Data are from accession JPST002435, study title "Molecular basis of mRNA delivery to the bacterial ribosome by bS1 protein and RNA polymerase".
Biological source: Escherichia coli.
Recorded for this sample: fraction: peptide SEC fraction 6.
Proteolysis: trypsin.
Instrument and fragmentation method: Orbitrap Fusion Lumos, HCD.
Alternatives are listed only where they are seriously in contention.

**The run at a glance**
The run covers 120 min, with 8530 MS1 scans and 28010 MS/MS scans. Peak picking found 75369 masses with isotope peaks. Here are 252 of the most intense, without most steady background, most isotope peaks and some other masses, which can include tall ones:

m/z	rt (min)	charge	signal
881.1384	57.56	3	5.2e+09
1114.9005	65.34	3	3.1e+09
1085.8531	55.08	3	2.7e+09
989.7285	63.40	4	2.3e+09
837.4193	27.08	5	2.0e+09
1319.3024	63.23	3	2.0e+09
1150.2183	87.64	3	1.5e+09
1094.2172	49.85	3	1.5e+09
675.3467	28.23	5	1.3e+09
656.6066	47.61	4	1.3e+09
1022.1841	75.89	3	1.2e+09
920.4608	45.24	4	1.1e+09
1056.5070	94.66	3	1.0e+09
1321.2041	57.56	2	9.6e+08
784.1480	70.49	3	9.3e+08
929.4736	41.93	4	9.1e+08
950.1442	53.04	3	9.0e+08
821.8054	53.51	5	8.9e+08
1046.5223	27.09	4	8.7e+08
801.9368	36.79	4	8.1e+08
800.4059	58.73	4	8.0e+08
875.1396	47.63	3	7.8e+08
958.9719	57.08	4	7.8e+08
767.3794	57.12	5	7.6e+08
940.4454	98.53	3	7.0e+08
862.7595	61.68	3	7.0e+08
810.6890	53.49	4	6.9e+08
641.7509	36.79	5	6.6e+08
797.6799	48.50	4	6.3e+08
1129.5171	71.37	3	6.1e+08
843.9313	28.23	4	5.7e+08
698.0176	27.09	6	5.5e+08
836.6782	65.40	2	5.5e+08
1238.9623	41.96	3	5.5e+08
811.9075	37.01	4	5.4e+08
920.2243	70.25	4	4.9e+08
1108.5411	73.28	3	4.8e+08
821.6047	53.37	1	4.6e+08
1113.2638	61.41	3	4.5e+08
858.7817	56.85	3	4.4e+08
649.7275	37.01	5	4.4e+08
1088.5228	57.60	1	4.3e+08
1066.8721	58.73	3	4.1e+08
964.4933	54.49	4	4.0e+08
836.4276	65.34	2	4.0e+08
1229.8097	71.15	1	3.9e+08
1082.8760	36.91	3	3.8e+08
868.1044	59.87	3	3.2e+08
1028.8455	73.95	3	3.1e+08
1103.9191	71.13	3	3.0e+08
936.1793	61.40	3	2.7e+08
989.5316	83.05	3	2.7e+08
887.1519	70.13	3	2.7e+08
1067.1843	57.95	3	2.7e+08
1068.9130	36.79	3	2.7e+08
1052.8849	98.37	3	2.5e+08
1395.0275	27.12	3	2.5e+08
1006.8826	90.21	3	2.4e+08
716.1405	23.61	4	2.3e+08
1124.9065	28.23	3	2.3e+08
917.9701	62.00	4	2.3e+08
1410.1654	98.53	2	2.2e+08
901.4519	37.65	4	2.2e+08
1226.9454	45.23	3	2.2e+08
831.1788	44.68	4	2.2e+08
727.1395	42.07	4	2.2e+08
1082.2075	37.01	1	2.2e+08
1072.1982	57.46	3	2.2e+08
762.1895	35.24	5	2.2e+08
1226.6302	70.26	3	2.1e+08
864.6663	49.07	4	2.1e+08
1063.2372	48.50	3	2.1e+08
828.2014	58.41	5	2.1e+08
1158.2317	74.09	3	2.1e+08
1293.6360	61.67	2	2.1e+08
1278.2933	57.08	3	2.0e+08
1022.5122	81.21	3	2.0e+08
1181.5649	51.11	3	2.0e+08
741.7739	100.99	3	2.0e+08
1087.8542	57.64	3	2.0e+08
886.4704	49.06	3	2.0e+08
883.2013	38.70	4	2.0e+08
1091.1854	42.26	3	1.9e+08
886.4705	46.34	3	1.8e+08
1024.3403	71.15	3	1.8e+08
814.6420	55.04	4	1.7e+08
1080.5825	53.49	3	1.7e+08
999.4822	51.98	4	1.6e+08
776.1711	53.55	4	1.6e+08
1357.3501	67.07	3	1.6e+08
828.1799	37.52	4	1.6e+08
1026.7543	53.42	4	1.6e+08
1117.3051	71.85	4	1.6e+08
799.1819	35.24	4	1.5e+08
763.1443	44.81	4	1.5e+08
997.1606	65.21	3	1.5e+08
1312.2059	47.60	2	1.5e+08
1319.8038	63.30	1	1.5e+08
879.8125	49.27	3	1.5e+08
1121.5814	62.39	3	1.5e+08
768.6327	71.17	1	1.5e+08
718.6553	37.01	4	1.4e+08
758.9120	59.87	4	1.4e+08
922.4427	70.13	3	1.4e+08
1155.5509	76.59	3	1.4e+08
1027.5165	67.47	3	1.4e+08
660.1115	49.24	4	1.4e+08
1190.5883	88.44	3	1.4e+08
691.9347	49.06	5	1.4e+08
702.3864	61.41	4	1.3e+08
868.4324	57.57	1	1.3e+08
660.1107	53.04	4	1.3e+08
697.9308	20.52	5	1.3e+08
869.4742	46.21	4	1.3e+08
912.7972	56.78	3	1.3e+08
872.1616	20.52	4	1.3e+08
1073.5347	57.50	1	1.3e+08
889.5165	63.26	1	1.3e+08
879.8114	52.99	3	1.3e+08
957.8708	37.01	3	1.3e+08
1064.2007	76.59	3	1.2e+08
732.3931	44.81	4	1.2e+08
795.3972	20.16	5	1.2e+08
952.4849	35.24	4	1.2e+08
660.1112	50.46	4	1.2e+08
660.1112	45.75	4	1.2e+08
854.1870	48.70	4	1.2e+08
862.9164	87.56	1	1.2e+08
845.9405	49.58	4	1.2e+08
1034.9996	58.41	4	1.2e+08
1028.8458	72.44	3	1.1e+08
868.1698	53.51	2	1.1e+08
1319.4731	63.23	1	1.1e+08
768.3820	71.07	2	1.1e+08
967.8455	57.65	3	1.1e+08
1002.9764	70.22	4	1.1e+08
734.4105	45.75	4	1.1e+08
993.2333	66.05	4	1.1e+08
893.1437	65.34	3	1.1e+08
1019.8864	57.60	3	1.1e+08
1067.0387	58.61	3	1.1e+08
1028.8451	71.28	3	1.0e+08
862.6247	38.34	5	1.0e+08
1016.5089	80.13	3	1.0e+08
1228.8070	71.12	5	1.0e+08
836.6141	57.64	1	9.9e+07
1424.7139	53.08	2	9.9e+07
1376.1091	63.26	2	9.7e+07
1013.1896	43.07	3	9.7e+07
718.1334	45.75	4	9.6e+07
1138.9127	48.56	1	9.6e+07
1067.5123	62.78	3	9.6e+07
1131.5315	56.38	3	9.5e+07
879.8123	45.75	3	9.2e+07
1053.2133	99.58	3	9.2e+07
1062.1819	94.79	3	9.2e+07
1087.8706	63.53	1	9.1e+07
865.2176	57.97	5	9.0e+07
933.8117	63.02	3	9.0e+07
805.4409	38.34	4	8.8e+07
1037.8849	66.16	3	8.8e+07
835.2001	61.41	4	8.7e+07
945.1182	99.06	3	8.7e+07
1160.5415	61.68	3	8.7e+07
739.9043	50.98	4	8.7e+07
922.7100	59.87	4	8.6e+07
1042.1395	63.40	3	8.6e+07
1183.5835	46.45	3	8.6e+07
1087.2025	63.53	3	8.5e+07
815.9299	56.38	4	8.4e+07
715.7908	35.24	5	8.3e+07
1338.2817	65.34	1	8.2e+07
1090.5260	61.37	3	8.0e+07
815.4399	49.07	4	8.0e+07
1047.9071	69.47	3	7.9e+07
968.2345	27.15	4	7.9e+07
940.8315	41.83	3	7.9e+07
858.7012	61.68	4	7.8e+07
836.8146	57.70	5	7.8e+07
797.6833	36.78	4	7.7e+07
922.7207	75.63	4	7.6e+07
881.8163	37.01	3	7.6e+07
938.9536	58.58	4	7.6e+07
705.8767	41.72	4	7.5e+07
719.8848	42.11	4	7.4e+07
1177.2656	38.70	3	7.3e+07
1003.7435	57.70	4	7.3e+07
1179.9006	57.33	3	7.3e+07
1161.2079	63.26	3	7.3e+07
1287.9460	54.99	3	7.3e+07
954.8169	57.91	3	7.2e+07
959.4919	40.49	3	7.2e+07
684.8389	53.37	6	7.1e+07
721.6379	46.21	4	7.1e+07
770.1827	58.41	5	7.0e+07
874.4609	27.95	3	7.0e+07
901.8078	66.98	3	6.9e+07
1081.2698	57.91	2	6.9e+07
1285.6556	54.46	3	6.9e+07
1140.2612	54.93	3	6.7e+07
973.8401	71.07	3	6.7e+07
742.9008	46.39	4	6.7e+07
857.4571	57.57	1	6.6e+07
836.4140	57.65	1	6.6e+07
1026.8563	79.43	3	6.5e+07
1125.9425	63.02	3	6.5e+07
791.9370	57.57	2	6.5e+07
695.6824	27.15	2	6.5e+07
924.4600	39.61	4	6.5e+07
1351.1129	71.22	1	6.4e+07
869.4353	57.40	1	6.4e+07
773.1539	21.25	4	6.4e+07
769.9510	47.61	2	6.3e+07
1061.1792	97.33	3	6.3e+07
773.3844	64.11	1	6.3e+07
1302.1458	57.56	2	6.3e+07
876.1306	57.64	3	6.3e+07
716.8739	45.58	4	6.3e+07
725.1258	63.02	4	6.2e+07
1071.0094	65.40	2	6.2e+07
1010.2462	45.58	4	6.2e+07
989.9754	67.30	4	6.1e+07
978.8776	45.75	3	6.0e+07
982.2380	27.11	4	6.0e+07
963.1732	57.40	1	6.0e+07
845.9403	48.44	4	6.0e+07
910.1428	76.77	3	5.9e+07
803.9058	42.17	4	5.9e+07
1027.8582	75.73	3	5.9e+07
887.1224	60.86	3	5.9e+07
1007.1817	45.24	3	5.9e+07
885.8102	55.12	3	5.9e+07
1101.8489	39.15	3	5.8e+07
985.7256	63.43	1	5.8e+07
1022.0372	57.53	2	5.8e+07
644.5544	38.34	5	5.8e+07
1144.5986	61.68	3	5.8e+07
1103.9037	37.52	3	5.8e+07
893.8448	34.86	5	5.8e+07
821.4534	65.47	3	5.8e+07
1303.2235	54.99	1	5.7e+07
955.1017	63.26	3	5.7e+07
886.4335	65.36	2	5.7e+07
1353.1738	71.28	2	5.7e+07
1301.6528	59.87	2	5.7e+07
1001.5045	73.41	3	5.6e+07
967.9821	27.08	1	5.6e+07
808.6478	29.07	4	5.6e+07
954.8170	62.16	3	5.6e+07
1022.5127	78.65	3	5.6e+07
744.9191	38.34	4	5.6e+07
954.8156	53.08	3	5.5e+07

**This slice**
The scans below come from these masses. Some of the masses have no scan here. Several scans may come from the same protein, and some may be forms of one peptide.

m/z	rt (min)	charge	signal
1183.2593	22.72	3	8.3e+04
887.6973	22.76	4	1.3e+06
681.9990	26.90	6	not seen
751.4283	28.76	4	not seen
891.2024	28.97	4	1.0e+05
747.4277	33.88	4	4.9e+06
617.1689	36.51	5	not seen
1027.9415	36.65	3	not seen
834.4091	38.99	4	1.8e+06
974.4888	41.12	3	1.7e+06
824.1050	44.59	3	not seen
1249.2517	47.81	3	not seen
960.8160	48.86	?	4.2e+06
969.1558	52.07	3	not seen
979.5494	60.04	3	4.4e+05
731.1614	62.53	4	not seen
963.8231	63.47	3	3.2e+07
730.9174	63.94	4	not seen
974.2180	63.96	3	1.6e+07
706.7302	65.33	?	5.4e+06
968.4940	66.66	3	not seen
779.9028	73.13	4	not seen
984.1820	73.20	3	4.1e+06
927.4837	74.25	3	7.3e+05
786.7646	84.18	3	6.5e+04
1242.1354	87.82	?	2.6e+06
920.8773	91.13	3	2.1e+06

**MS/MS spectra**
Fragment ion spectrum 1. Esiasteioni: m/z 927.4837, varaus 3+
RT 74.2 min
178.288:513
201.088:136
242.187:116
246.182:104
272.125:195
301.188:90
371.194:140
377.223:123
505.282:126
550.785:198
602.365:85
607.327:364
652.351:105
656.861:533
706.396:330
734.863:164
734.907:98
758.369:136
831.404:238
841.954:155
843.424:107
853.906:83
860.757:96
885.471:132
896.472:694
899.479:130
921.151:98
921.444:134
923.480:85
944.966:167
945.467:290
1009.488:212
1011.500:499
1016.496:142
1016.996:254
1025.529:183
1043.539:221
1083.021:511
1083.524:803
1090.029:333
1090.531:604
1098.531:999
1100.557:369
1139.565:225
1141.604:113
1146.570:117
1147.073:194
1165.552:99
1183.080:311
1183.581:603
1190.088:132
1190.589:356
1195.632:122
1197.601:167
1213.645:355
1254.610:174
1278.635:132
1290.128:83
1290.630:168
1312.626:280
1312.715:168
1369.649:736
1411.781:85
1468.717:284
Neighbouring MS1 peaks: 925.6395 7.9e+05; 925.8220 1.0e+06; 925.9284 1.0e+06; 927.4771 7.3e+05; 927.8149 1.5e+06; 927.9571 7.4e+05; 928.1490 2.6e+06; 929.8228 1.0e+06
Proposed sequence: ALAQQTTETVGLVVGDVSDPFFGAMVK
Confidence in the match: high, 99%
Source protein: HTH-type transcriptional regulator GalR (galR, P03024)
Labelled peaks:
- y2, 246.182
- internal-VGD, 272.125
- internal-VVGD, 371.194
- y3, 377.223
- y5, 505.282
- y6, 652.351
- y14 2+, 734.863
- b8, 843.424
- y8, 896.472
- y9, 1011.500
- b10-H2O, 1025.529
- b10, 1043.539
- y10, 1098.531
- b11, 1100.557
- y23-NH3 2+, 1190.589
- b12-H2O, 1195.632
- y11, 1197.601
- b12, 1213.645
- y12, 1312.626
- b13, 1312.715
- y13, 1369.649
- b14, 1411.781
- y14, 1468.717

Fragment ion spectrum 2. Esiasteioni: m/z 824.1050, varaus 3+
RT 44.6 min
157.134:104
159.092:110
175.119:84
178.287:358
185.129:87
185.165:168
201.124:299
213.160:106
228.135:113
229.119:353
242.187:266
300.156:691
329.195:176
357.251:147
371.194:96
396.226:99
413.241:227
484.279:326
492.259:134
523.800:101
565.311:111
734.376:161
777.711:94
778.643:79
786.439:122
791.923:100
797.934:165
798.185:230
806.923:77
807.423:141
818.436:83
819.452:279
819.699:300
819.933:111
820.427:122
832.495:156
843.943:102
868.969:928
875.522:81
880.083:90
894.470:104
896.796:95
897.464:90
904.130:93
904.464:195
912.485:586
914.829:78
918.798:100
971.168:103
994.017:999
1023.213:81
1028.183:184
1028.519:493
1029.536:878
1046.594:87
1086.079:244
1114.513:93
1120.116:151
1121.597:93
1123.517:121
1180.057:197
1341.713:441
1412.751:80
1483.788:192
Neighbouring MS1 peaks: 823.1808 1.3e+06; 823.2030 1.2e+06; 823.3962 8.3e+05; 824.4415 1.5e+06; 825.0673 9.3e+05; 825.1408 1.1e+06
Proposed sequence: DLALAYSPGVAAPC(cam)LEIEKDPLK
Confidence in the match: high, 99%
Source protein: NADP-dependent malic enzyme (maeB, P76558)
Labelled peaks:
- internal-LA-CO, 157.134
- internal-LA, 185.129
- a2, 201.124
- internal-GVA, 228.135
- b2, 229.119
- y2-H2O, 242.187
- b3, 300.156
- y3, 357.251
- internal-PGVAA, 396.226
- b4, 413.241
- b5, 484.279
- b7, 734.376
- p-NH3 3+, 818.436
- y16 2+, 868.969
- y17 2+, 912.485
- y18 2+, 994.017
- y19 2+, 1029.536
- y20 2+, 1086.079
- y21 2+, 1121.597
- y11, 1341.713
- y12, 1412.751
- y13, 1483.788

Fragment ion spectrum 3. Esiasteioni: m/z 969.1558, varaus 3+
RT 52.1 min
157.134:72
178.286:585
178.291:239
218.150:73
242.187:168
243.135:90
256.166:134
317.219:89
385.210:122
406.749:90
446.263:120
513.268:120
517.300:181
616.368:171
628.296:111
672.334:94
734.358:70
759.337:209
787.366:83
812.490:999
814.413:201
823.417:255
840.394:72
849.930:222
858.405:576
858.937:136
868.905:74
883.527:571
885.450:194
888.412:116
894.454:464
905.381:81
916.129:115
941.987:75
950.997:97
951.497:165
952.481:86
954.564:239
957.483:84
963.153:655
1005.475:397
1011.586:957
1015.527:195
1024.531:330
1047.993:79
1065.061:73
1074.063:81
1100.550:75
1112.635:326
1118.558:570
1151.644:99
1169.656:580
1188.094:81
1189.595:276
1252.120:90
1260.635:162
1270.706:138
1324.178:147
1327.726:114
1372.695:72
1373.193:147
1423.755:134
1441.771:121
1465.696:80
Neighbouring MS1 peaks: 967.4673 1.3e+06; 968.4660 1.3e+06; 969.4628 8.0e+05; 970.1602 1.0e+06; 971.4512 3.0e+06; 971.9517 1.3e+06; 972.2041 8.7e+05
Proposed sequence: AALEGADMVFIAAGM(ox)GGGTGTGAAPVVAEVAK
Confidence in the match: high, 99%
Source protein: Cell division protein FtsZ (ftsZ, P0A9A8)
Labelled peaks:
- y2, 218.150
- internal-LE, 243.135
- b3, 256.166
- y3, 317.219
- b4, 385.210
- y8 2+, 406.749
- y4, 446.263
- b6, 513.268
- y5, 517.300
- y6, 616.368
- b7, 628.296
- b8, 759.337
- y8, 812.490
- y19-H2O 2+, 814.413
- y19 2+, 823.417
- b9-H2O, 840.394
- y20-H2O 2+, 849.930
- b9, 858.405
- y20 2+, 858.937
- y9, 883.527
- y21-H2O 2+, 885.450
- y21 2+, 894.454
- y22-H2O 2+, 941.987
- y22 2+, 950.997
- y22 2+ M+1, 951.497
- y10, 954.564
- p-H2O 3+, 963.153
- b10, 1005.475
- y11, 1011.586
- y23-H2O 2+, 1015.527
- y23 2+, 1024.531
- y24-H2O 2+, 1065.061
- y24 2+, 1074.063
- b11-H2O, 1100.550
- y12, 1112.635
- b11, 1118.558
- y13-H2O, 1151.644
- y13, 1169.656
- y26-H2O 2+, 1188.094
- b12, 1189.595
- y28-H2O 2+, 1252.120
- b13, 1260.635
- y14, 1270.706
- y15, 1327.726
- y30-H2O 2+, 1373.193
- y17-H2O, 1423.755
- y17, 1441.771

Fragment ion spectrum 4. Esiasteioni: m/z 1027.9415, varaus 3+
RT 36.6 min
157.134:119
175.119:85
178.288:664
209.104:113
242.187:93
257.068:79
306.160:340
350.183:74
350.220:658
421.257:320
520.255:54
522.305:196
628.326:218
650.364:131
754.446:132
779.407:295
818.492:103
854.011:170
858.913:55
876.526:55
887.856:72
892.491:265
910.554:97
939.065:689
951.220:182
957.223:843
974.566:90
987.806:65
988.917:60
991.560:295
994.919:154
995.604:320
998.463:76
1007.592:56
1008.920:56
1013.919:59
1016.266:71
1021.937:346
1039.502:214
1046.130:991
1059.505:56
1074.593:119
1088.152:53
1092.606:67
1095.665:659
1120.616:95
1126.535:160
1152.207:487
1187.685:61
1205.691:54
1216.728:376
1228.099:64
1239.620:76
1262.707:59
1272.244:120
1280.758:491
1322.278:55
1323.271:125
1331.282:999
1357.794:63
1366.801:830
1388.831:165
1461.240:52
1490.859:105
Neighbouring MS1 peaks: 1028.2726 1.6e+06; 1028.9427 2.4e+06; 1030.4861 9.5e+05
Proposed sequence: VLHATQELVTLGLAKPILIGRPNVIEMR
Confidence in the match: high, 99%
Source protein: NADP-dependent malic enzyme (maeB, P76558)
Labelled peaks:
- y1, 175.119
- internal-HA, 209.104
- y2, 306.160
- b3, 350.220
- b4, 421.257
- b5, 522.305
- b6, 650.364
- y13 2+, 754.446
- b7, 779.407
- y14 2+, 818.492
- y15 2+, 854.011
- b8, 892.491
- y16 2+, 910.554
- y17 2+, 939.065
- y26 3+, 957.223
- b9, 991.560
- y27 3+, 994.919
- y18 2+, 995.604
- p-H2O 3+, 1021.937
- y19 2+, 1046.130
- b10-H2O, 1074.593
- b10, 1092.606
- y20 2+, 1095.665
- y21 2+, 1152.207
- b11-H2O, 1187.685
- b11, 1205.691
- y22 2+, 1216.728
- b12, 1262.707
- y23-NH3 2+, 1272.244
- y23 2+, 1280.758
- y24-H2O 2+, 1322.278
- y24 2+, 1331.282
- b13-H2O, 1357.794
- y25 2+, 1366.801
- b26 2+, 1388.831
- y13-NH3, 1490.859

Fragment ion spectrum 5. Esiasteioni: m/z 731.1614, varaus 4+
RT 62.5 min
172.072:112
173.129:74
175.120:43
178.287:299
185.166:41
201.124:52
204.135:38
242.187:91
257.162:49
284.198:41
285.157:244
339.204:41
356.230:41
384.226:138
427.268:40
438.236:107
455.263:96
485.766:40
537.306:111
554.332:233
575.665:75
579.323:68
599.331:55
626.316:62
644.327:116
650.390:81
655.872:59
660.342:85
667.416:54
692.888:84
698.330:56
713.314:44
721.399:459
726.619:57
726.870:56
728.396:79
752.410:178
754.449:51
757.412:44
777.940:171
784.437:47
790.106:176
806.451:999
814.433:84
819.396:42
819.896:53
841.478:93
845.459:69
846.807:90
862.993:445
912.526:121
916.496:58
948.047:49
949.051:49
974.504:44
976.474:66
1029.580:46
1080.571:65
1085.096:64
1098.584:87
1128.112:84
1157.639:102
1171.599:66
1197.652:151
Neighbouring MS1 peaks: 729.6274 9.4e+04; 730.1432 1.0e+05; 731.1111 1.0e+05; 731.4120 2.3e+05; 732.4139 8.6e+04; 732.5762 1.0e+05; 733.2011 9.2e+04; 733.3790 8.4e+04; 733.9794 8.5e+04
Proposed sequence: GNLVAVISN(deam)GTAVLGLGNIGALAGKPVMEGK
Confidence in the match: fairly high, 95%
Source protein: NADP-dependent malic enzyme (maeB, P76558)
Labelled peaks:
- b2, 172.072
- internal-IS-CO, 173.129
- internal-IS, 201.124
- y2, 204.135
- a3, 257.162
- internal-LVA, 284.198
- b3, 285.157
- a4, 356.230
- b4, 384.226
- a5, 427.268
- b5-NH3, 438.236
- b5, 455.263
- b6-NH3, 537.306
- b6, 554.332
- y18 3+, 575.665
- y12 2+, 579.323
- b7-NH3, 650.390
- y6, 660.342
- b7, 667.416
- y14 2+, 692.888
- y15 2+, 721.399
- y24 3+, 752.410
- b8, 754.449
- y16 2+, 777.940
- y25 3+, 790.106
- y17 2+, 806.451
- y8, 845.459
- y27 3+, 846.807
- y18 2+, 862.993
- y19 2+, 912.526
- y9, 916.496
- y20 2+, 948.047
- y10, 1029.580
- b12-H2O, 1080.571
- b12, 1098.584
- y24 2+, 1128.112
- y12, 1157.639
- b13, 1197.652

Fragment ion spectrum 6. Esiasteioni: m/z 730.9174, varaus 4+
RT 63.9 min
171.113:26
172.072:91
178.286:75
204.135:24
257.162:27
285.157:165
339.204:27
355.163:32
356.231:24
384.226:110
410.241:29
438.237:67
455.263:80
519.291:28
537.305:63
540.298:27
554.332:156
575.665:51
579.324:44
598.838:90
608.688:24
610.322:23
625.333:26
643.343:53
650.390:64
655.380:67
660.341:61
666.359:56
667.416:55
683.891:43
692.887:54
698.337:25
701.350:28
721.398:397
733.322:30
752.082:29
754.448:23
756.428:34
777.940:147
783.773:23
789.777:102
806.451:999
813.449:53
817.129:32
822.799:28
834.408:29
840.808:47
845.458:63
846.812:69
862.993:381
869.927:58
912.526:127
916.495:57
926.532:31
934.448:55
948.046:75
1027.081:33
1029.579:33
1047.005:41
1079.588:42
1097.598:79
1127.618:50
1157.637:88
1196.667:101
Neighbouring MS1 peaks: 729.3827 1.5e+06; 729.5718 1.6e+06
Compared with scan 5, this peptide measures about 0.98 Da lighter. The peaks in common include scan 5's y14 2+, y15 2+, y16 2+, y17 2+, y18 2+, y18 3+, y19 2+ and y20 2+. Shifted by that mass, divided by the ion's charge: that scan's b12 to 1097.598, b13 to 1196.667, y24 2+ to 1127.618, y24 3+ to 752.082, y25 3+ to 789.777.
Proposed sequence: GNLVAVISNGTAVLGLGNIGALAGKPVMEGK
Confidence in the match: high, 99%
Source protein: NADP-dependent malic enzyme (maeB, P76558)
Labelled peaks:
- internal-VA, 171.113
- b2, 172.072
- y2, 204.135
- a3, 257.162
- b3, 285.157
- a4, 356.231
- b4, 384.226
- b5-NH3, 438.237
- b5, 455.263
- b6-NH3, 537.305
- b6, 554.332
- y18 3+, 575.665
- y12 2+, 579.324
- y19 3+, 608.688
- b7-NH3, 650.390
- y6, 660.341
- b7, 667.416
- y14 2+, 692.887
- y15 2+, 721.398
- y24 3+, 752.082
- b8, 754.448
- y16 2+, 777.940
- y25 3+, 789.777
- y17 2+, 806.451
- y26 3+, 822.799
- y8, 845.458
- y18 2+, 862.993
- y19 2+, 912.526
- y9, 916.495
- y20 2+, 948.046
- y22 2+, 1027.081
- y10, 1029.579
- b12-H2O, 1079.588
- b12, 1097.598
- y24 2+, 1127.618
- y12, 1157.637
- b13, 1196.667

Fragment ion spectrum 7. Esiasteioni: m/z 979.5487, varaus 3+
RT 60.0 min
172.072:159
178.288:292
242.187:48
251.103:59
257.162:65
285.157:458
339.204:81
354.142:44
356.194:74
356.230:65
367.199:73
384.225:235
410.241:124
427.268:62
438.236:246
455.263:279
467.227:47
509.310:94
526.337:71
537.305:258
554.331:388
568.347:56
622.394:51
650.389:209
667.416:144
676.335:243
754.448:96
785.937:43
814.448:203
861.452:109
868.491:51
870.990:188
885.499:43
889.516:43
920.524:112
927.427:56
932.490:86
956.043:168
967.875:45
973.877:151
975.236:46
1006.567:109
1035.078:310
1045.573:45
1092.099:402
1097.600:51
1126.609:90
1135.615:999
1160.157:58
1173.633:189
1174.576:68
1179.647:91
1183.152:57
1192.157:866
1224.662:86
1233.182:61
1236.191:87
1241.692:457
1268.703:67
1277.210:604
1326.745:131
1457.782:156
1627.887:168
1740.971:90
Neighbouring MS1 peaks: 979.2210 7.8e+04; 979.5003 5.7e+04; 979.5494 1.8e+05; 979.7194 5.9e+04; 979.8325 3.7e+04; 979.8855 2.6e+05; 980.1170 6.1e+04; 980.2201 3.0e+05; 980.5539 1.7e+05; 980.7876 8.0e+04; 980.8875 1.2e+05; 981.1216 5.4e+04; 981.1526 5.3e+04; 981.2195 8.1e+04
Compared with scan 6, the neutral mass is about 15.98 Da heavier. Shared peaks include scan 6's b2, b3, b4, b5, b6, b7, b8 and b12. Shifted by that mass: scan 6's y6 to 676.335, y8 to 861.452, y9 to 932.490, y10 to 1045.573, y12 to 1173.633.
Proposed sequence: GNLVAVISNGTAVLGLGNIGALAGKPVM(ox)EGK
Confidence in the match: high, 98%
Source protein: NADP-dependent malic enzyme (maeB, P76558)
Labelled peaks:
- b2, 172.072
- a3, 257.162
- b3, 285.157
- internal-NIGA, 356.194
- a4, 356.230
- b4-NH3, 367.199
- b4, 384.225
- a5, 427.268
- b5-NH3, 438.236
- b5, 455.263
- a6, 526.337
- b6-NH3, 537.305
- b6, 554.331
- b7-NH3, 650.389
- b7, 667.416
- y6, 676.335
- b8, 754.448
- y16 2+, 785.937
- y17 2+, 814.448
- y8, 861.452
- b9, 868.491
- y18 2+, 870.990
- y19 2+, 920.524
- y9, 932.490
- y20 2+, 956.043
- p-NH3 3+, 973.877
- y21 2+, 1006.567
- y22 2+, 1035.078
- y10, 1045.573
- y23 2+, 1092.099
- b12, 1097.600
- y24-H2O 2+, 1126.609
- y24 2+, 1135.615
- y25-CH4SO 2+, 1160.157
- y12, 1173.633
- b13-NH3, 1179.647
- y25-H2O 2+, 1183.152
- y25 2+, 1192.157
- y26-NH3 2+, 1233.182
- y26 2+, 1241.692
- y13-H2O, 1268.703
- y27 2+, 1277.210
- y28 2+, 1326.745
- y15, 1457.782
- y17, 1627.887
- y18, 1740.971

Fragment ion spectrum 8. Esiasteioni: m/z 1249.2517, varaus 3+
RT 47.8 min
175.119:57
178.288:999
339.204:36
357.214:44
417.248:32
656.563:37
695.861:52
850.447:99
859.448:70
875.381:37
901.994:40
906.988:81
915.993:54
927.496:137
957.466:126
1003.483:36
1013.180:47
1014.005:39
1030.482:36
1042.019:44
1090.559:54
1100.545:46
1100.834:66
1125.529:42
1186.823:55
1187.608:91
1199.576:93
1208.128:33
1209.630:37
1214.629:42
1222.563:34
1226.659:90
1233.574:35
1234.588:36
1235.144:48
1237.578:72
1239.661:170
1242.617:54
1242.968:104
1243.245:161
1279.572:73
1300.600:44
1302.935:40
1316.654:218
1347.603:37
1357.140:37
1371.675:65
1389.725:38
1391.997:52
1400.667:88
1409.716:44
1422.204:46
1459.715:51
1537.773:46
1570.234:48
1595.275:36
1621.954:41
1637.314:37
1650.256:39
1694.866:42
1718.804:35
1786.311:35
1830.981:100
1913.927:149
Proposed sequence: IGYLC(cam)SNHSISDAEDRLQGYYDALAESGIAANDR isolated at M+1
Confidence in the match: fairly high, 90%
Source protein: HTH-type transcriptional regulator GalR (galR, P03024)
Labelled peaks:
- y1, 175.119
- y10, 1003.483
- b18 2+, 1030.482
- y19 2+, 1042.019
- y12, 1187.608
- y22 2+, 1199.576
- p-NH3 3+, 1243.245
- b22 2+, 1279.572
- y24 2+, 1300.600
- b12, 1347.603
- y25 2+, 1357.140
- y26 2+, 1400.667

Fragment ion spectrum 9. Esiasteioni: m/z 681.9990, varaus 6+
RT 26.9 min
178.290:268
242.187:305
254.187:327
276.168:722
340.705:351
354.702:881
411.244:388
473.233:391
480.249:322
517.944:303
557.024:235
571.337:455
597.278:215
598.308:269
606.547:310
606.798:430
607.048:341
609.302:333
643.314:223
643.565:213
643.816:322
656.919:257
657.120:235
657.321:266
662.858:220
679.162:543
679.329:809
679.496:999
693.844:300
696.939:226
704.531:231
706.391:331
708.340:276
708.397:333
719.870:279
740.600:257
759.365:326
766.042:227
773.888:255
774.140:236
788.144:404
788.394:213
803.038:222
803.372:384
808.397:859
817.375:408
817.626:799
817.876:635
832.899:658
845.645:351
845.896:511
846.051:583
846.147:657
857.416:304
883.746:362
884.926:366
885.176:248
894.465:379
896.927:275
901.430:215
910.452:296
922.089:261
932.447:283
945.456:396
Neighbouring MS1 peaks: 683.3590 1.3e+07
Proposed sequence: ARPFVHIMQDKDIEENYHAQFMEQALHQAGFETR
Confidence in the match: high, 99%
Source protein: Bifunctional glutathionylspermidine synthetase/amidase (gss, P0AES0)
Labelled peaks:
- y2, 276.168
- b6 2+, 354.702
- b7 2+, 411.244
- y8 2+, 473.233
- b12 3+, 480.249
- b13 3+, 517.944
- b5, 571.337
- b10 2+, 598.308
- y5, 609.302
- p-NH3 6+, 679.162
- p-NH3 6+ M+1, 679.329
- p-NH3 6+ M+2, 679.496
- y12 2+, 693.844
- b6, 708.397
- b12 2+, 719.870
- y13 2+, 759.365
- y20 3+, 803.038
- y20 3+ M+1, 803.372
- y7, 808.397
- y14 2+, 832.899
- y21 3+, 846.051
- b21 3+, 857.416
- y22 3+, 883.746
- y15 2+, 896.927
- y23 3+, 922.089
- y16 2+, 932.447
- y8, 945.456

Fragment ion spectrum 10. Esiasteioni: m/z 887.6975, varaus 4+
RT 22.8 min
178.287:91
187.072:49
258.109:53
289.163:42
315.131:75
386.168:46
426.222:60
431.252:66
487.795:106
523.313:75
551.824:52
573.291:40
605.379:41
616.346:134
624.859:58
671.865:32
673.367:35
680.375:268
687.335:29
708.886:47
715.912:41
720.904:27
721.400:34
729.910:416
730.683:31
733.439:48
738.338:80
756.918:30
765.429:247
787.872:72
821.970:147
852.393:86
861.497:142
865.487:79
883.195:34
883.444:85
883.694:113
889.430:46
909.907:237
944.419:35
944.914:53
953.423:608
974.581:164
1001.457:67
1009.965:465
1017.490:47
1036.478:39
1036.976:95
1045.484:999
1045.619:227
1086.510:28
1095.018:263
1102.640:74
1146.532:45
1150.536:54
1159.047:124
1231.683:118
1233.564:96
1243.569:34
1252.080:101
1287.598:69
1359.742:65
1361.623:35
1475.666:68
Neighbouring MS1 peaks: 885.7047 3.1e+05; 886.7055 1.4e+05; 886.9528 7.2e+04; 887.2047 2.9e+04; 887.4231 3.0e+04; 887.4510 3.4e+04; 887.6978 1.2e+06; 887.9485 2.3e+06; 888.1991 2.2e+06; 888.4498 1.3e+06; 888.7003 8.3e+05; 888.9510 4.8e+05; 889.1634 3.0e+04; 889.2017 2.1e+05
Proposed sequence: ILHIQQQLAGEQVALSDEVNQSEQTTNFHNR
Confidence in the match: high, 99%
Source protein: Glutaminase 1 (glsA1, P77454)
Labelled peaks:
- internal-GE, 187.072
- internal-EQ, 258.109
- y2, 289.163
- internal-GEQ, 315.131
- internal-AGEQ, 386.168
- y3, 426.222
- b7 2+, 431.252
- b8 2+, 487.795
- b9 2+, 523.313
- b10 2+, 551.824
- y4, 573.291
- b5, 605.379
- b11 2+, 616.346
- b12-NH3 2+, 671.865
- b12 2+, 680.375
- y5, 687.335
- b13-H2O 2+, 720.904
- b13-NH3 2+, 721.400
- b13 2+, 729.910
- b6, 733.439
- y12 2+, 738.338
- b14-NH3 2+, 756.918
- b14 2+, 765.429
- y13 2+, 787.872
- b15 2+, 821.970
- y14 2+, 852.393
- b7, 861.497
- b16 2+, 865.487
- p-H2O 4+, 883.195
- p-NH3 4+, 883.444
- p-NH3 4+ M+1, 883.694
- y7, 889.430
- y15 2+, 909.907
- y16-H2O 2+, 944.419
- y16-NH3 2+, 944.914
- y16 2+, 953.423
- b8, 974.581
- y17-NH3 2+, 1001.457
- y17 2+, 1009.965
- y8, 1017.490
- y18-H2O 2+, 1036.478
- y18-NH3 2+, 1036.976
- y18 2+, 1045.484
- b9, 1045.619
- y19-NH3 2+, 1086.510
- y19 2+, 1095.018
- b10, 1102.640
- y9, 1146.532
- y20-NH3 2+, 1150.536
- y20 2+, 1159.047
- b11, 1231.683
- y10, 1233.564
- y22-NH3 2+, 1243.569
- y22 2+, 1252.080
- y23 2+, 1287.598
- b12, 1359.742
- y11, 1361.623
- y12, 1475.666

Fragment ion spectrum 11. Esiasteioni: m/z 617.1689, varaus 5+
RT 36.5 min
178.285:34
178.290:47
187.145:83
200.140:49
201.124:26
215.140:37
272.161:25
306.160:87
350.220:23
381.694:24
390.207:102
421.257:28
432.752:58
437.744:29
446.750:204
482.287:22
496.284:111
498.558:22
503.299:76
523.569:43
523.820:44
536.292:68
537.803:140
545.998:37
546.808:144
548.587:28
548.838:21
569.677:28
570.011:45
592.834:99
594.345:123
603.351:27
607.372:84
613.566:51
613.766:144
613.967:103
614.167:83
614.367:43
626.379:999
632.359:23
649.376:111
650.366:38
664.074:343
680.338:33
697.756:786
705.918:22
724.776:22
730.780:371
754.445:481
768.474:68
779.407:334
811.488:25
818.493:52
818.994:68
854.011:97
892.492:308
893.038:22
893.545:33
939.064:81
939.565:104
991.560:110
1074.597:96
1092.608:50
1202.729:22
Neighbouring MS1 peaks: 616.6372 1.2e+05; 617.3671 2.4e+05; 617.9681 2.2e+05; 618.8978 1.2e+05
Same neutral mass as scan 4, in a different charge state and at about the same time. Recurring here: that scan's b8, b9, b10, y2, y13 2+, y14 2+, y15 2+ and y17 2+.
Proposed sequence: VLHATQELVTLGLAKPILIGRPNVIEMR
Confidence in the match: high, 99%
Source protein: NADP-dependent malic enzyme (maeB, P76558)
Labelled peaks:
- internal-TL-CO, 187.145
- internal-AK, 200.140
- internal-VT, 201.124
- internal-TL, 215.140
- internal-TLG, 272.161
- y2, 306.160
- b3, 350.220
- b7-NH3 2+, 381.694
- b7 2+, 390.207
- b4, 421.257
- b8-H2O 2+, 437.744
- b8 2+, 446.750
- b9 2+, 496.284
- y13 3+, 503.299
- y9 2+, 536.292
- b10-H2O 2+, 537.803
- y14 3+, 545.998
- b10 2+, 546.808
- y15 3+, 569.677
- y15 3+ M+1, 570.011
- y10 2+, 592.834
- b11-H2O 2+, 594.345
- b11 2+, 603.351
- y16 3+, 607.372
- p-H2O 5+, 613.566
- p-NH3 5+, 613.766
- p-NH3 5+ M+1, 613.967
- p-NH3 5+ M+2, 614.167
- p-NH3 5+ M+3, 614.367
- y17 3+, 626.379
- b6-H2O, 632.359
- y11 2+, 649.376
- b6, 650.366
- y18 3+, 664.074
- y19 3+, 697.756
- y12 2+, 705.918
- y20 3+, 730.780
- y13 2+, 754.445
- y21 3+, 768.474
- b7, 779.407
- y22 3+, 811.488
- y14 2+, 818.493
- y14 2+ M+1, 818.994
- y15 2+, 854.011
- b8, 892.492
- b17 2+, 893.038
- b17 2+ M+1, 893.545
- y17 2+, 939.064
- y17 2+ M+1, 939.565
- b9, 991.560
- b10-H2O, 1074.597
- b10, 1092.608

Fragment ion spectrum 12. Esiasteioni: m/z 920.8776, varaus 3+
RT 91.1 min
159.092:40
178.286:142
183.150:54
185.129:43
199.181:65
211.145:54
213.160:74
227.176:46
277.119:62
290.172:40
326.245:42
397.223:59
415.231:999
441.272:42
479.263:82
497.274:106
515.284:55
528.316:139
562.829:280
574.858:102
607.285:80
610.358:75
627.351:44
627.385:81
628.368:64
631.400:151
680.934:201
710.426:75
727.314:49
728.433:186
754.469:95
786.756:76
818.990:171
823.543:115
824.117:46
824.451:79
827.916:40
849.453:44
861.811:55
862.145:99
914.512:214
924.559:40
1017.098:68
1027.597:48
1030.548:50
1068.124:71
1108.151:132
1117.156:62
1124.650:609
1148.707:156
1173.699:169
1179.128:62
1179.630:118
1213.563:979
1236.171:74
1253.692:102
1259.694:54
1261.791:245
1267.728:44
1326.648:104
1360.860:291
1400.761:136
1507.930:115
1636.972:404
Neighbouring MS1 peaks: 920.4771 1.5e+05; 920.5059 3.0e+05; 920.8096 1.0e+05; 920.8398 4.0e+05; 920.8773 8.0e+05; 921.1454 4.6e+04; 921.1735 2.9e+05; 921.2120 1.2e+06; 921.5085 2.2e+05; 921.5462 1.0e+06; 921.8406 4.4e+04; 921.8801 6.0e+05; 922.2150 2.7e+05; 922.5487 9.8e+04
Proposed sequence: LIDVLLRPEVLVFEPLWTVIPGNK
Confidence in the match: high, 98%
Source protein: Bifunctional glutathionylspermidine synthetase/amidase (gss, P0AES0)
Labelled peaks:
- W immonium, 159.092
- internal-PL-CO, 183.150
- a2, 199.181
- internal-PL, 211.145
- internal-VL, 213.160
- b2, 227.176
- internal-FE, 277.119
- internal-VLL, 326.245
- y4-H2O, 397.223
- y4, 415.231
- b4, 441.272
- y5, 528.316
- y10 2+, 562.829
- b10 2+, 574.858
- y6-NH3, 610.358
- y11 2+, 627.351
- y6, 627.385
- b11 2+, 631.400
- b12 2+, 680.934
- y7-H2O, 710.426
- y7, 728.433
- b13 2+, 754.469
- b14 2+, 818.990
- b7, 823.543
- y8, 914.512
- b17 2+, 1017.098
- y9, 1027.597
- b19-H2O 2+, 1108.151
- b19 2+, 1117.156
- y10, 1124.650
- b10, 1148.707
- b20 2+, 1173.699
- y11, 1253.692
- b11, 1261.791
- y22 2+, 1267.728
- b12, 1360.860
- y12, 1400.761
- b13, 1507.930
- b14, 1636.972

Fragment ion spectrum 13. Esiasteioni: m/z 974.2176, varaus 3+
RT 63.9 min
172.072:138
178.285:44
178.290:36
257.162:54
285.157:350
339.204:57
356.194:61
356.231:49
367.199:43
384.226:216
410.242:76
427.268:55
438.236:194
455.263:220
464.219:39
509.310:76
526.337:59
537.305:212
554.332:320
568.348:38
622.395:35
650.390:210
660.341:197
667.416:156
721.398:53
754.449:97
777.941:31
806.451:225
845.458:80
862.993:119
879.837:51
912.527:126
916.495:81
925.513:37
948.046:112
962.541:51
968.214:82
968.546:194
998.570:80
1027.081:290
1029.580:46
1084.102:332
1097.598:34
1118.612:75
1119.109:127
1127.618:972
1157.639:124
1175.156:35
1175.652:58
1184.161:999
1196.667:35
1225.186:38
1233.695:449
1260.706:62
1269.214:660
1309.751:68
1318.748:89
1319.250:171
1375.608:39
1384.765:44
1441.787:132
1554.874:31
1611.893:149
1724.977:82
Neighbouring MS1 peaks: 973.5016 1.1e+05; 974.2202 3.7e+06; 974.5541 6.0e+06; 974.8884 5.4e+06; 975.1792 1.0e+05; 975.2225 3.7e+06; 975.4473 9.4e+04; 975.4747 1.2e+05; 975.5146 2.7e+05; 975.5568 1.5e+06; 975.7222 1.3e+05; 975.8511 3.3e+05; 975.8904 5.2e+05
Same neutral mass as scan 6, in a different charge state and at about the same time. Shared peaks include scan 6's y15 2+, y16 2+, y17 2+, y18 2+, y19 2+, y20 2+, y22 2+ and y24 2+.
Proposed sequence: GNLVAVISNGTAVLGLGNIGALAGKPVMEGK
Confidence in the match: high, 98%
Source protein: NADP-dependent malic enzyme (maeB, P76558)
Labelled peaks:
- b2, 172.072
- a3, 257.162
- b3, 285.157
- internal-NIGA, 356.194
- a4, 356.231
- b4-NH3, 367.199
- b4, 384.226
- a5, 427.268
- b5-NH3, 438.236
- b5, 455.263
- y4, 464.219
- a6, 526.337
- b6-NH3, 537.305
- b6, 554.332
- b7-NH3, 650.390
- y6, 660.341
- b7, 667.416
- y15 2+, 721.398
- b8, 754.449
- y16 2+, 777.941
- y17 2+, 806.451
- y8, 845.458
- y18 2+, 862.993
- y19 2+, 912.527
- y9, 916.495
- b10, 925.513
- y20 2+, 948.046
- p-H2O 3+, 968.214
- p-NH3 3+, 968.546
- y21 2+, 998.570
- y22 2+, 1027.081
- y10, 1029.580
- y23 2+, 1084.102
- b12, 1097.598
- y24-H2O 2+, 1118.612
- y24-NH3 2+, 1119.109
- y24 2+, 1127.618
- y12, 1157.639
- y25-H2O 2+, 1175.156
- y25-NH3 2+, 1175.652
- y25 2+, 1184.161
- b13, 1196.667
- y26-NH3 2+, 1225.186
- y26 2+, 1233.695
- y27-NH3 2+, 1260.706
- y27 2+, 1269.214
- b14, 1309.751
- y28 2+, 1318.748
- y28 2+ M+1, 1319.250
- y14, 1384.765
- y15, 1441.787
- y16, 1554.874
- y17, 1611.893
- y18, 1724.977

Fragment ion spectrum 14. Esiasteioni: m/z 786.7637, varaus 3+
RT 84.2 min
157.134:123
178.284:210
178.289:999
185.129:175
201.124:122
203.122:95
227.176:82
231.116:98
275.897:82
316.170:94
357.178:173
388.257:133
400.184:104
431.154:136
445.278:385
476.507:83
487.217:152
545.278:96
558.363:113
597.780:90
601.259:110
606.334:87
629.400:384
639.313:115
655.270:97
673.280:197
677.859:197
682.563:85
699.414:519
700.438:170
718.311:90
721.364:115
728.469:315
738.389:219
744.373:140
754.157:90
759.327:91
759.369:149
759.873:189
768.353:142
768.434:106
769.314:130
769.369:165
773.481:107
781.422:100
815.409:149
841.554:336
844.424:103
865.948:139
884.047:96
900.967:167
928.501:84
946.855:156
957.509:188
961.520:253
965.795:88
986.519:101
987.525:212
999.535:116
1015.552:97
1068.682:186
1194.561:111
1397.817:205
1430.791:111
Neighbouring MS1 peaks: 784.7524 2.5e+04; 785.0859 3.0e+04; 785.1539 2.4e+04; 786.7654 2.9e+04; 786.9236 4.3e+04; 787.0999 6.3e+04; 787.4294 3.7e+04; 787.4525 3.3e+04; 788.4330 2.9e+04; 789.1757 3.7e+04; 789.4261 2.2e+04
Proposed sequence: MVVSGAGAAAIAC(cam)MNLLVALGLQK
Confidence in the match: high, 99%
Source protein: NADP-dependent malic enzyme (maeB, P76558)
Labelled peaks:
- a2, 203.122
- b2, 231.116
- y3, 388.257
- y4, 445.278
- b6, 545.278
- y5, 558.363
- y6, 629.400
- y7, 728.469
- b9, 744.373
- b10, 815.409
- y8, 841.554
- b11, 928.501
- b12, 999.535
- y10, 1068.682
- y13, 1430.791

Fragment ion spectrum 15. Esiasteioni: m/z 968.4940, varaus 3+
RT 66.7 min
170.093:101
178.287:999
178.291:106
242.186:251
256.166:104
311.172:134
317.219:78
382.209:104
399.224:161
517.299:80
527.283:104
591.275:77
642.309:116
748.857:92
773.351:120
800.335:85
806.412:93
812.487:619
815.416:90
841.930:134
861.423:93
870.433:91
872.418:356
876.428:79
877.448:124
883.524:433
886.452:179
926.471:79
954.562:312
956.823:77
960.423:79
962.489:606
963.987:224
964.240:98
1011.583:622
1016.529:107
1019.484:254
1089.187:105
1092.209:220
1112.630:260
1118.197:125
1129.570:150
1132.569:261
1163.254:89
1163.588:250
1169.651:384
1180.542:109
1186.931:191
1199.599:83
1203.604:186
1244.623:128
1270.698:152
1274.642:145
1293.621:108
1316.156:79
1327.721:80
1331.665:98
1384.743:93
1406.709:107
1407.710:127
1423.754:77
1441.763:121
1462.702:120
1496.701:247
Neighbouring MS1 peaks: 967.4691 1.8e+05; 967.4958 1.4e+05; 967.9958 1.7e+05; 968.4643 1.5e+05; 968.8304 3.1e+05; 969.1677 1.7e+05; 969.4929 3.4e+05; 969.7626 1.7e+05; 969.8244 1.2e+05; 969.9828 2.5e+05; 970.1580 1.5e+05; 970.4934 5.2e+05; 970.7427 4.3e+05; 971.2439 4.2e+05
Relative to scan 3, the neutral mass is about 1.99 Da lighter. The peaks in common include that scan's y9, y10, y11, y12, y13, y14, y15 and y17.
Proposed sequence: AALE(me)GADMVFIAAGMGGGTGTGAAPVVAEVAK
Confidence in the match: fairly high, 90%
Source protein: Cell division protein FtsZ (ftsZ, P0A9A8)
Labelled peaks:
- b3, 256.166
- y3, 317.219
- b4, 399.224
- y5, 517.299
- b6, 527.283
- b7, 642.309
- b8, 773.351
- y19-H2O 2+, 806.412
- y8, 812.487
- y19 2+, 815.416
- y20-H2O 2+, 841.930
- b9, 872.418
- y21-H2O 2+, 877.448
- y9, 883.524
- y21 2+, 886.452
- y10, 954.562
- p-H2O 3+, 962.489
- y11, 1011.583
- y23 2+, 1016.529
- b10, 1019.484
- y12, 1112.630
- b11, 1132.569
- y13, 1169.651
- b12, 1203.604
- y28-NH3 2+, 1244.623
- y14, 1270.698
- b13, 1274.642
- y15, 1327.721
- b14, 1331.665
- y16, 1384.743
- y31-H2O 2+, 1407.710
- y17-H2O, 1423.754
- y17, 1441.763
- b15, 1462.702

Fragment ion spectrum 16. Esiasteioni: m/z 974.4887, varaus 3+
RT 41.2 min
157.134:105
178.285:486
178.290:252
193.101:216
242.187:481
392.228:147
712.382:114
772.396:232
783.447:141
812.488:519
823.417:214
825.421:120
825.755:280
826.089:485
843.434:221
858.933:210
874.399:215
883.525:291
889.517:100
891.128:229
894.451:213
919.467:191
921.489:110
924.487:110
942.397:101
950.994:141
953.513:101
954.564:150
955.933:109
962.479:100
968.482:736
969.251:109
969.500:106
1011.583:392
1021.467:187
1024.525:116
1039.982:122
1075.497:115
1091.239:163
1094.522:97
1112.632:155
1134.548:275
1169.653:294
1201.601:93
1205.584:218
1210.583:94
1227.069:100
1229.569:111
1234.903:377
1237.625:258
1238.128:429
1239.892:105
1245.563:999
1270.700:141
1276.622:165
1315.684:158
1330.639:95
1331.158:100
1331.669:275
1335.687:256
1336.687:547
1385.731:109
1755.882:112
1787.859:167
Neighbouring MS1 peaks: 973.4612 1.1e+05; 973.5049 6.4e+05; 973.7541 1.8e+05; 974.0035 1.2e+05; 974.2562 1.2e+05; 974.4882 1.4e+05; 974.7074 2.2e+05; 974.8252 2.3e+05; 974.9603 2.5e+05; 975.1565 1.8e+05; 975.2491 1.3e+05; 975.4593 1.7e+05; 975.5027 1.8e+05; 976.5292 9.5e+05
Compared with scan 3, the neutral mass is about 16.00 Da heavier. The peaks in common include that scan's y12, y13, y14, y19 2+, y20 2+, y21 2+, y22 2+ and y23 2+. Shifted by that mass: scan 3's b9 to 874.399, b10 to 1021.467, b11 to 1134.548, b12 to 1205.584, b13 to 1276.622.
Proposed sequence: AALEGADM(ox)VFIAAGM(ox)GGGTGTGAAPVVAEVAK
Confidence in the match: fairly high, 90%
Source protein: Cell division protein FtsZ (ftsZ, P0A9A8)
Labelled peaks:
- y17-H2O 2+, 712.382
- y8, 812.488
- y19 2+, 823.417
- y20 2+, 858.933
- b9, 874.399
- y9, 883.525
- y21 2+, 894.451
- y22 2+, 950.994
- y10, 954.564
- p-H2O 3+, 968.482
- y11, 1011.583
- b10, 1021.467
- y23 2+, 1024.525
- y12, 1112.632
- b11, 1134.548
- y13, 1169.653
- b12, 1205.584
- y14, 1270.700
- b13, 1276.622

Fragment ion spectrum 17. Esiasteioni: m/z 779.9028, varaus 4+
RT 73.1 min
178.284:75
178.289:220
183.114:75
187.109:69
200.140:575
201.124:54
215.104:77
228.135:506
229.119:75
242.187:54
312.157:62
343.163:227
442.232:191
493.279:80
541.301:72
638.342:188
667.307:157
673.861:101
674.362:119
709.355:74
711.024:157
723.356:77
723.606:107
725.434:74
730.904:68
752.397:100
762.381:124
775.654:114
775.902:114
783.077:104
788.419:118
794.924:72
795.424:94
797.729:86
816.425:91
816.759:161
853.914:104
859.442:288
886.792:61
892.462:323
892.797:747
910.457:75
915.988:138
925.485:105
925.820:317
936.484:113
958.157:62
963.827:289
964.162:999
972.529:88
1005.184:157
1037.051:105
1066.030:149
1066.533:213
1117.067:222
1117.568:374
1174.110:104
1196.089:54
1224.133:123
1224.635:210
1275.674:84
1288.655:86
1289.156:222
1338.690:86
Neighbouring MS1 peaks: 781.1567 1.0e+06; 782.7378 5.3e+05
Proposed sequence: NLDVVETIC(cam)ELLEELAPNKPHGVAHYR
Confidence in the match: high, 99%
Source protein: dTDP-glucose 4,6-dehydratase 2 (rffG, P27830)
Labelled peaks:
- a2, 200.140
- b2, 228.135
- b3, 343.163
- b4, 442.232
- b5, 541.301
- y11 2+, 638.342
- y12 2+, 673.861
- y12 2+ M+1, 674.362
- p-NH3 4+, 775.654
- p-NH3 4+ M+1, 775.902
- y14 2+, 794.924
- y14 2+ M+1, 795.424
- y21 3+, 816.425
- y21 3+ M+1, 816.759
- y15 2+, 859.442
- y23 3+, 892.462
- y23 3+ M+1, 892.797
- y16 2+, 915.988
- y24 3+, 925.485
- y24 3+ M+1, 925.820
- y8, 936.484
- y25 3+, 963.827
- y17 2+, 972.529
- y18 2+, 1037.051
- y19 2+, 1117.067
- y19 2+ M+1, 1117.568
- y21 2+, 1224.133
- y21 2+ M+1, 1224.635
- y11, 1275.674
- y22 2+, 1288.655
- y22 2+ M+1, 1289.156

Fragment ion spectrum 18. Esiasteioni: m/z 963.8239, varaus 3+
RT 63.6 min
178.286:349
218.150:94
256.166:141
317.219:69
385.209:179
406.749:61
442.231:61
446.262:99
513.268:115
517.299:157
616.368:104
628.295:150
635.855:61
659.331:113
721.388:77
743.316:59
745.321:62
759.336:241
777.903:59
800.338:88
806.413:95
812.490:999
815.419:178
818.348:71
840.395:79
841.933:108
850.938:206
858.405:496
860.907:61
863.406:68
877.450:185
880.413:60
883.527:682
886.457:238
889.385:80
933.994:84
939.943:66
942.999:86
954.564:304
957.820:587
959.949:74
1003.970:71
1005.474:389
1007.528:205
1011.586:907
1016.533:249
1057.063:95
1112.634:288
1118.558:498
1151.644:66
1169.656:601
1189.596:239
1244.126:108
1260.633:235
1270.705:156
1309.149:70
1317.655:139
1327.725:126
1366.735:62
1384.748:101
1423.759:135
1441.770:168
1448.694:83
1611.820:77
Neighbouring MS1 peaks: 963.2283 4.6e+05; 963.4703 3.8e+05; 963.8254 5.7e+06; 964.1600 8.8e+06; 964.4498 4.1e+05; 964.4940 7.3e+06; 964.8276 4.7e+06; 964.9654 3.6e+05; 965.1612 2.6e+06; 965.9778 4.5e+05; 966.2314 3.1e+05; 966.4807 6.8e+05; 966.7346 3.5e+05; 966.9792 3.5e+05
Relative to scan 15, the neutral mass is about 14.01 Da lighter. The peaks in common include scan 15's y13, y14, y15, y16, y17, y19 2+, y21 2+ and y23 2+. Moved by the same mass: that scan's b4 to 385.209, b6 to 513.268, b7 to 628.295, b8 to 759.336, b9 to 858.405.
Proposed sequence: AALEGADMVFIAAGMGGGTGTGAAPVVAEVAK
Confidence in the match: high, 99%
Source protein: Cell division protein FtsZ (ftsZ, P0A9A8)
Labelled peaks:
- y2, 218.150
- b3, 256.166
- y3, 317.219
- b4, 385.209
- y8 2+, 406.749
- b5, 442.231
- y4, 446.262
- b6, 513.268
- y5, 517.299
- y6, 616.368
- b7, 628.295
- y14 2+, 635.855
- y17 2+, 721.388
- b8, 759.336
- y18-H2O 2+, 777.903
- y19-H2O 2+, 806.413
- y8, 812.490
- y19 2+, 815.419
- b9-H2O, 840.395
- y20-H2O 2+, 841.933
- y20 2+, 850.938
- b9, 858.405
- y21-H2O 2+, 877.450
- y9, 883.527
- y21 2+, 886.457
- y22-H2O 2+, 933.994
- y22 2+, 942.999
- y10, 954.564
- p-H2O 3+, 957.820
- b10, 1005.474
- y23-H2O 2+, 1007.528
- y11, 1011.586
- y23 2+, 1016.533
- y24-H2O 2+, 1057.063
- y12, 1112.634
- b11, 1118.558
- y13-H2O, 1151.644
- y13, 1169.656
- b12, 1189.596
- y28-H2O 2+, 1244.126
- b13, 1260.633
- y14, 1270.705
- y29-NH3 2+, 1309.149
- b14, 1317.655
- y15, 1327.725
- y16-H2O, 1366.735
- y16, 1384.748
- y17-H2O, 1423.759
- y17, 1441.770
- b15, 1448.694
- y19-H2O, 1611.820

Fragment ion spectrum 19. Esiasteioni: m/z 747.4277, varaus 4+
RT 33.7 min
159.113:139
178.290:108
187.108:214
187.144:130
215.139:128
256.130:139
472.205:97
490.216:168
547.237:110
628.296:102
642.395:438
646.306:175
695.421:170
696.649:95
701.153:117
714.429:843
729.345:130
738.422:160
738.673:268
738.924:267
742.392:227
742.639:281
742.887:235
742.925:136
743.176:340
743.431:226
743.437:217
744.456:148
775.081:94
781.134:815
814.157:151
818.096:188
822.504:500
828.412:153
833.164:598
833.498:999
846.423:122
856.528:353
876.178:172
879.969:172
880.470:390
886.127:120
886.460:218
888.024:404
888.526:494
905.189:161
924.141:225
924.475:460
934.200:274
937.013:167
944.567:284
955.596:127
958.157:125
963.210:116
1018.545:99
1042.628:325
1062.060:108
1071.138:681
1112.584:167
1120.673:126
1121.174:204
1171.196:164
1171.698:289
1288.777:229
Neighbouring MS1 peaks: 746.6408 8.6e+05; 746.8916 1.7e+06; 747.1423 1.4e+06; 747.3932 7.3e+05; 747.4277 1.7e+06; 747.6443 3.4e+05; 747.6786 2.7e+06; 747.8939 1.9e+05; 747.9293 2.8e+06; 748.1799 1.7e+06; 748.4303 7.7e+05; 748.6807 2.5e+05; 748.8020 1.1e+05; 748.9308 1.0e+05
Proposed sequence: VSSSEGVTVGPVLMGVAKPVHVLTPIASVR
Confidence in the match: high, 99%
Source protein: NADP-dependent malic enzyme (maeB, P76558)
Labelled peaks:
- a2, 159.113
- b2, 187.108
- internal-LT-CO, 187.144
- internal-LT, 215.139
- b3-H2O, 256.130
- b5-H2O, 472.205
- b5, 490.216
- b6, 547.237
- b7-H2O, 628.296
- y6, 642.395
- b7, 646.306
- y20 3+, 695.421
- y21 3+, 714.429
- b8-H2O, 729.345
- p-H2O 4+, 742.925
- p-NH3 4+, 743.176
- p-NH3 4+ M+1, 743.431
- y7, 743.437
- y14 2+, 744.456
- y23 3+, 781.134
- y24 3+, 814.157
- y16 2+, 822.504
- b9-H2O, 828.412
- y25 3+, 833.164
- y25 3+ M+1, 833.498
- b9, 846.423
- y8, 856.528
- y26 3+, 876.178
- y17 2+, 888.024
- y17 2+ M+1, 888.526
- y27 3+, 905.189
- y28 3+, 934.200
- y18 2+, 944.567
- y9, 955.596
- y29 3+, 963.210
- y20 2+, 1042.628
- y21 2+, 1071.138
- y22 2+, 1120.673
- y22 2+ M+1, 1121.174
- y23 2+, 1171.196
- y23 2+ M+1, 1171.698
- y12, 1288.777

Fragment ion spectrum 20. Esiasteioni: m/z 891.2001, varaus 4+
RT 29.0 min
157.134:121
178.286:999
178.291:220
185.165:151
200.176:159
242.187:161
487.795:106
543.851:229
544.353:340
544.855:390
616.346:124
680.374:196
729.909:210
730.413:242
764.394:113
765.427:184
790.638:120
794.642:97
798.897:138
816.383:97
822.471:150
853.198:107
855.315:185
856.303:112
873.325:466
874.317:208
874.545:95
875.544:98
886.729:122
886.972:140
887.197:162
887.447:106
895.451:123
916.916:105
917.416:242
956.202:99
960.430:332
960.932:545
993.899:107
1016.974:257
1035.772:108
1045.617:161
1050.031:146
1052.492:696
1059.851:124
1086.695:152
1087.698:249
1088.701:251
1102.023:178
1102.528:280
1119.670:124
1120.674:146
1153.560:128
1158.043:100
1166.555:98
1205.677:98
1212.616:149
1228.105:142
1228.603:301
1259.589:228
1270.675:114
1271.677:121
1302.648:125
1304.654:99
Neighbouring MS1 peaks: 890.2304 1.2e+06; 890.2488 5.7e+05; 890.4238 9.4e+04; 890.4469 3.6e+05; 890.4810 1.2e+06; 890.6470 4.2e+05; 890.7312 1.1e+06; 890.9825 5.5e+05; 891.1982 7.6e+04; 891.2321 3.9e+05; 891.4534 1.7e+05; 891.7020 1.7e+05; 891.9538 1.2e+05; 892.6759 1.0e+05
Proposed sequence: ILHIQQQLAGEQVALSDEVNQSE(me)QTTNFHNR
Confidence in the match: very low, 15%
Runners-up: ILHIQQQLAGEQVALSDE(me)VNQSEQTTNFHNR - very low, 15%; ILHIQQQLAGEQVALSD(me)EVNQSEQTTNFHNR - very low, 5%
Source protein: Glutaminase 1 (glsA1, P77454), if the peptide is right
Labelled peaks for the first candidate:
- b8 2+, 487.795
- b11 2+, 616.346
- b12 2+, 680.374
- b13 2+, 729.909
- b13 2+ M+1, 730.413
- b14 2+, 765.427
- y15 2+, 916.916
- y16 2+, 960.430
- y16 2+ M+1, 960.932
- y17 2+, 1016.974
- b9, 1045.617
- y18 2+, 1052.492
- y19 2+, 1102.023
- y19 2+ M+1, 1102.528

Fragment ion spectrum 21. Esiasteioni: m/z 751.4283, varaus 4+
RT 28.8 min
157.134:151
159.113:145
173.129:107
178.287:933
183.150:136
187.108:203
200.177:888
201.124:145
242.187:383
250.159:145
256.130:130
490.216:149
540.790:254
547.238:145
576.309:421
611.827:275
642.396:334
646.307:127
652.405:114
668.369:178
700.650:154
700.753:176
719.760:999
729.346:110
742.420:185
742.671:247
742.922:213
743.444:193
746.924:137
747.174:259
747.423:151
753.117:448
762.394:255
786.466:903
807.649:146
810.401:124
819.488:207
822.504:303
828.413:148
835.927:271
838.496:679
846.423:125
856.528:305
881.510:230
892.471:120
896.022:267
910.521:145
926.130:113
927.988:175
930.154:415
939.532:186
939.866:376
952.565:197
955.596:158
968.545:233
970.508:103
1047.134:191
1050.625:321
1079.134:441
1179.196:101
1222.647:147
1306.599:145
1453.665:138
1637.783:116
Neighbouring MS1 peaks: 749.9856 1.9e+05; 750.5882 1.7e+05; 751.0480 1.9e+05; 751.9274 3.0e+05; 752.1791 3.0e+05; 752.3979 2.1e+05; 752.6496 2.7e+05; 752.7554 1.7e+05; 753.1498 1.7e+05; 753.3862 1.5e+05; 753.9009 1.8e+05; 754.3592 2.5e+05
Against scan 19, the neutral mass is about 16.00 Da heavier. The peaks in common include scan 19's b6, b7, b9, y6, y7, y8, y9 and y16 2+. Shifted by that mass, divided by the ion's charge: that scan's y17 2+ to 896.022, y18 2+ to 952.565, y20 2+ to 1050.625, y20 3+ to 700.753, y21 2+ to 1079.134.
Proposed sequence: VSSSEGVTVGPVLM(ox)GVAKPVHVLTPIASVR
Confidence in the match: high, 99%
Source protein: NADP-dependent malic enzyme (maeB, P76558)
Labelled peaks:
- a2, 159.113
- internal-VT-CO, 173.129
- b2, 187.108
- internal-VT, 201.124
- b3-H2O, 256.130
- b5, 490.216
- b6, 547.238
- y6, 642.396
- b7, 646.307
- y20 3+, 700.753
- y21 3+, 719.760
- b8-H2O, 729.346
- y7, 743.444
- p-H2O 4+, 746.924
- p-NH3 4+, 747.174
- p-NH3 4+ M+1, 747.423
- y23 3+, 786.466
- y24 3+, 819.488
- y16 2+, 822.504
- b9-H2O, 828.413
- y25 3+, 838.496
- b9, 846.423
- y8, 856.528
- y26 3+, 881.510
- y17 2+, 896.022
- y27 3+, 910.521
- y28 3+, 939.532
- y28 3+ M+1, 939.866
- y18 2+, 952.565
- y9, 955.596
- y29 3+, 968.545
- y21-CH4SO 2+, 1047.134
- y20 2+, 1050.625
- y21 2+, 1079.134
- y23 2+, 1179.196

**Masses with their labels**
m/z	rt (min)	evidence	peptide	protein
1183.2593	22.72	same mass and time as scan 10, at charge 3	ILHIQQQLAGEQVALSDEVNQSEQTTNFHNR	glsA1
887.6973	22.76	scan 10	ILHIQQQLAGEQVALSDEVNQSEQTTNFHNR	glsA1
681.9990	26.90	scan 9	ARPFVHIMQDKDIEENYHAQFMEQALHQAGFETR	gss
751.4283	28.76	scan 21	VSSSEGVTVGPVLM(ox)GVAKPVHVLTPIASVR	maeB
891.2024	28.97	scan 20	ILHIQQQLAGEQVALSDEVNQSE(me)QTTNFHNR (only a guess)	glsA1, if the peptide is right
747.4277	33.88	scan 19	VSSSEGVTVGPVLMGVAKPVHVLTPIASVR	maeB
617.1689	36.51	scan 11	VLHATQELVTLGLAKPILIGRPNVIEMR	maeB
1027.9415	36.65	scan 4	VLHATQELVTLGLAKPILIGRPNVIEMR	maeB
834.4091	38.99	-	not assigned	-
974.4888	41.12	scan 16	AALEGADM(ox)VFIAAGM(ox)GGGTGTGAAPVVAEVAK	ftsZ
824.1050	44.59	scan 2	DLALAYSPGVAAPC(cam)LEIEKDPLK	maeB
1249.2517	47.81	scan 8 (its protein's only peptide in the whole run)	IGYLC(cam)SNHSISDAEDRLQGYYDALAESGIAANDR isolated at M+1	galR (rests on one peptide)
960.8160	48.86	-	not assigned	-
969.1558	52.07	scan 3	AALEGADMVFIAAGM(ox)GGGTGTGAAPVVAEVAK	ftsZ
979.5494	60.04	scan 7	GNLVAVISNGTAVLGLGNIGALAGKPVM(ox)EGK	maeB
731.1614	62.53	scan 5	GNLVAVISN(deam)GTAVLGLGNIGALAGKPVMEGK	maeB
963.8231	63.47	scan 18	AALEGADMVFIAAGMGGGTGTGAAPVVAEVAK	ftsZ
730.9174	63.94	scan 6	GNLVAVISNGTAVLGLGNIGALAGKPVMEGK	maeB
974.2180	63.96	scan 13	GNLVAVISNGTAVLGLGNIGALAGKPVMEGK	maeB
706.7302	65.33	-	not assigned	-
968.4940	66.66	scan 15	AALE(me)GADMVFIAAGMGGGTGTGAAPVVAEVAK	ftsZ
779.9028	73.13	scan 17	NLDVVETIC(cam)ELLEELAPNKPHGVAHYR	rffG
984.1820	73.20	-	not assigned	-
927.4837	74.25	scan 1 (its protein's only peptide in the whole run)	ALAQQTTETVGLVVGDVSDPFFGAMVK	galR (rests on one peptide)
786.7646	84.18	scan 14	MVVSGAGAAAIAC(cam)MNLLVALGLQK	maeB
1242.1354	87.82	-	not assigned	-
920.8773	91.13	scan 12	LIDVLLRPEVLVFEPLWTVIPGNK	gss

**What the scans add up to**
- Scans 1 and 8: 2 peptides of HTH-type transcriptional regulator GalR (galR, P03024). These scans cover residues 53-79 and 179-212 of its 343 residues.
- Scans 2, 4, 5, 6, 7, 11, 13, 14, 19 and 21: 5 peptides of NADP-dependent malic enzyme (maeB, P76558). These scans cover residues 34-56, 64-94, 190-213, 455-482 and 712-741 of its 759 residues.
- Scans 9 and 12: 2 peptides of Bifunctional glutathionylspermidine synthetase/amidase (gss, P0AES0). These scans cover residues 378-411 and 475-498 of its 619 residues.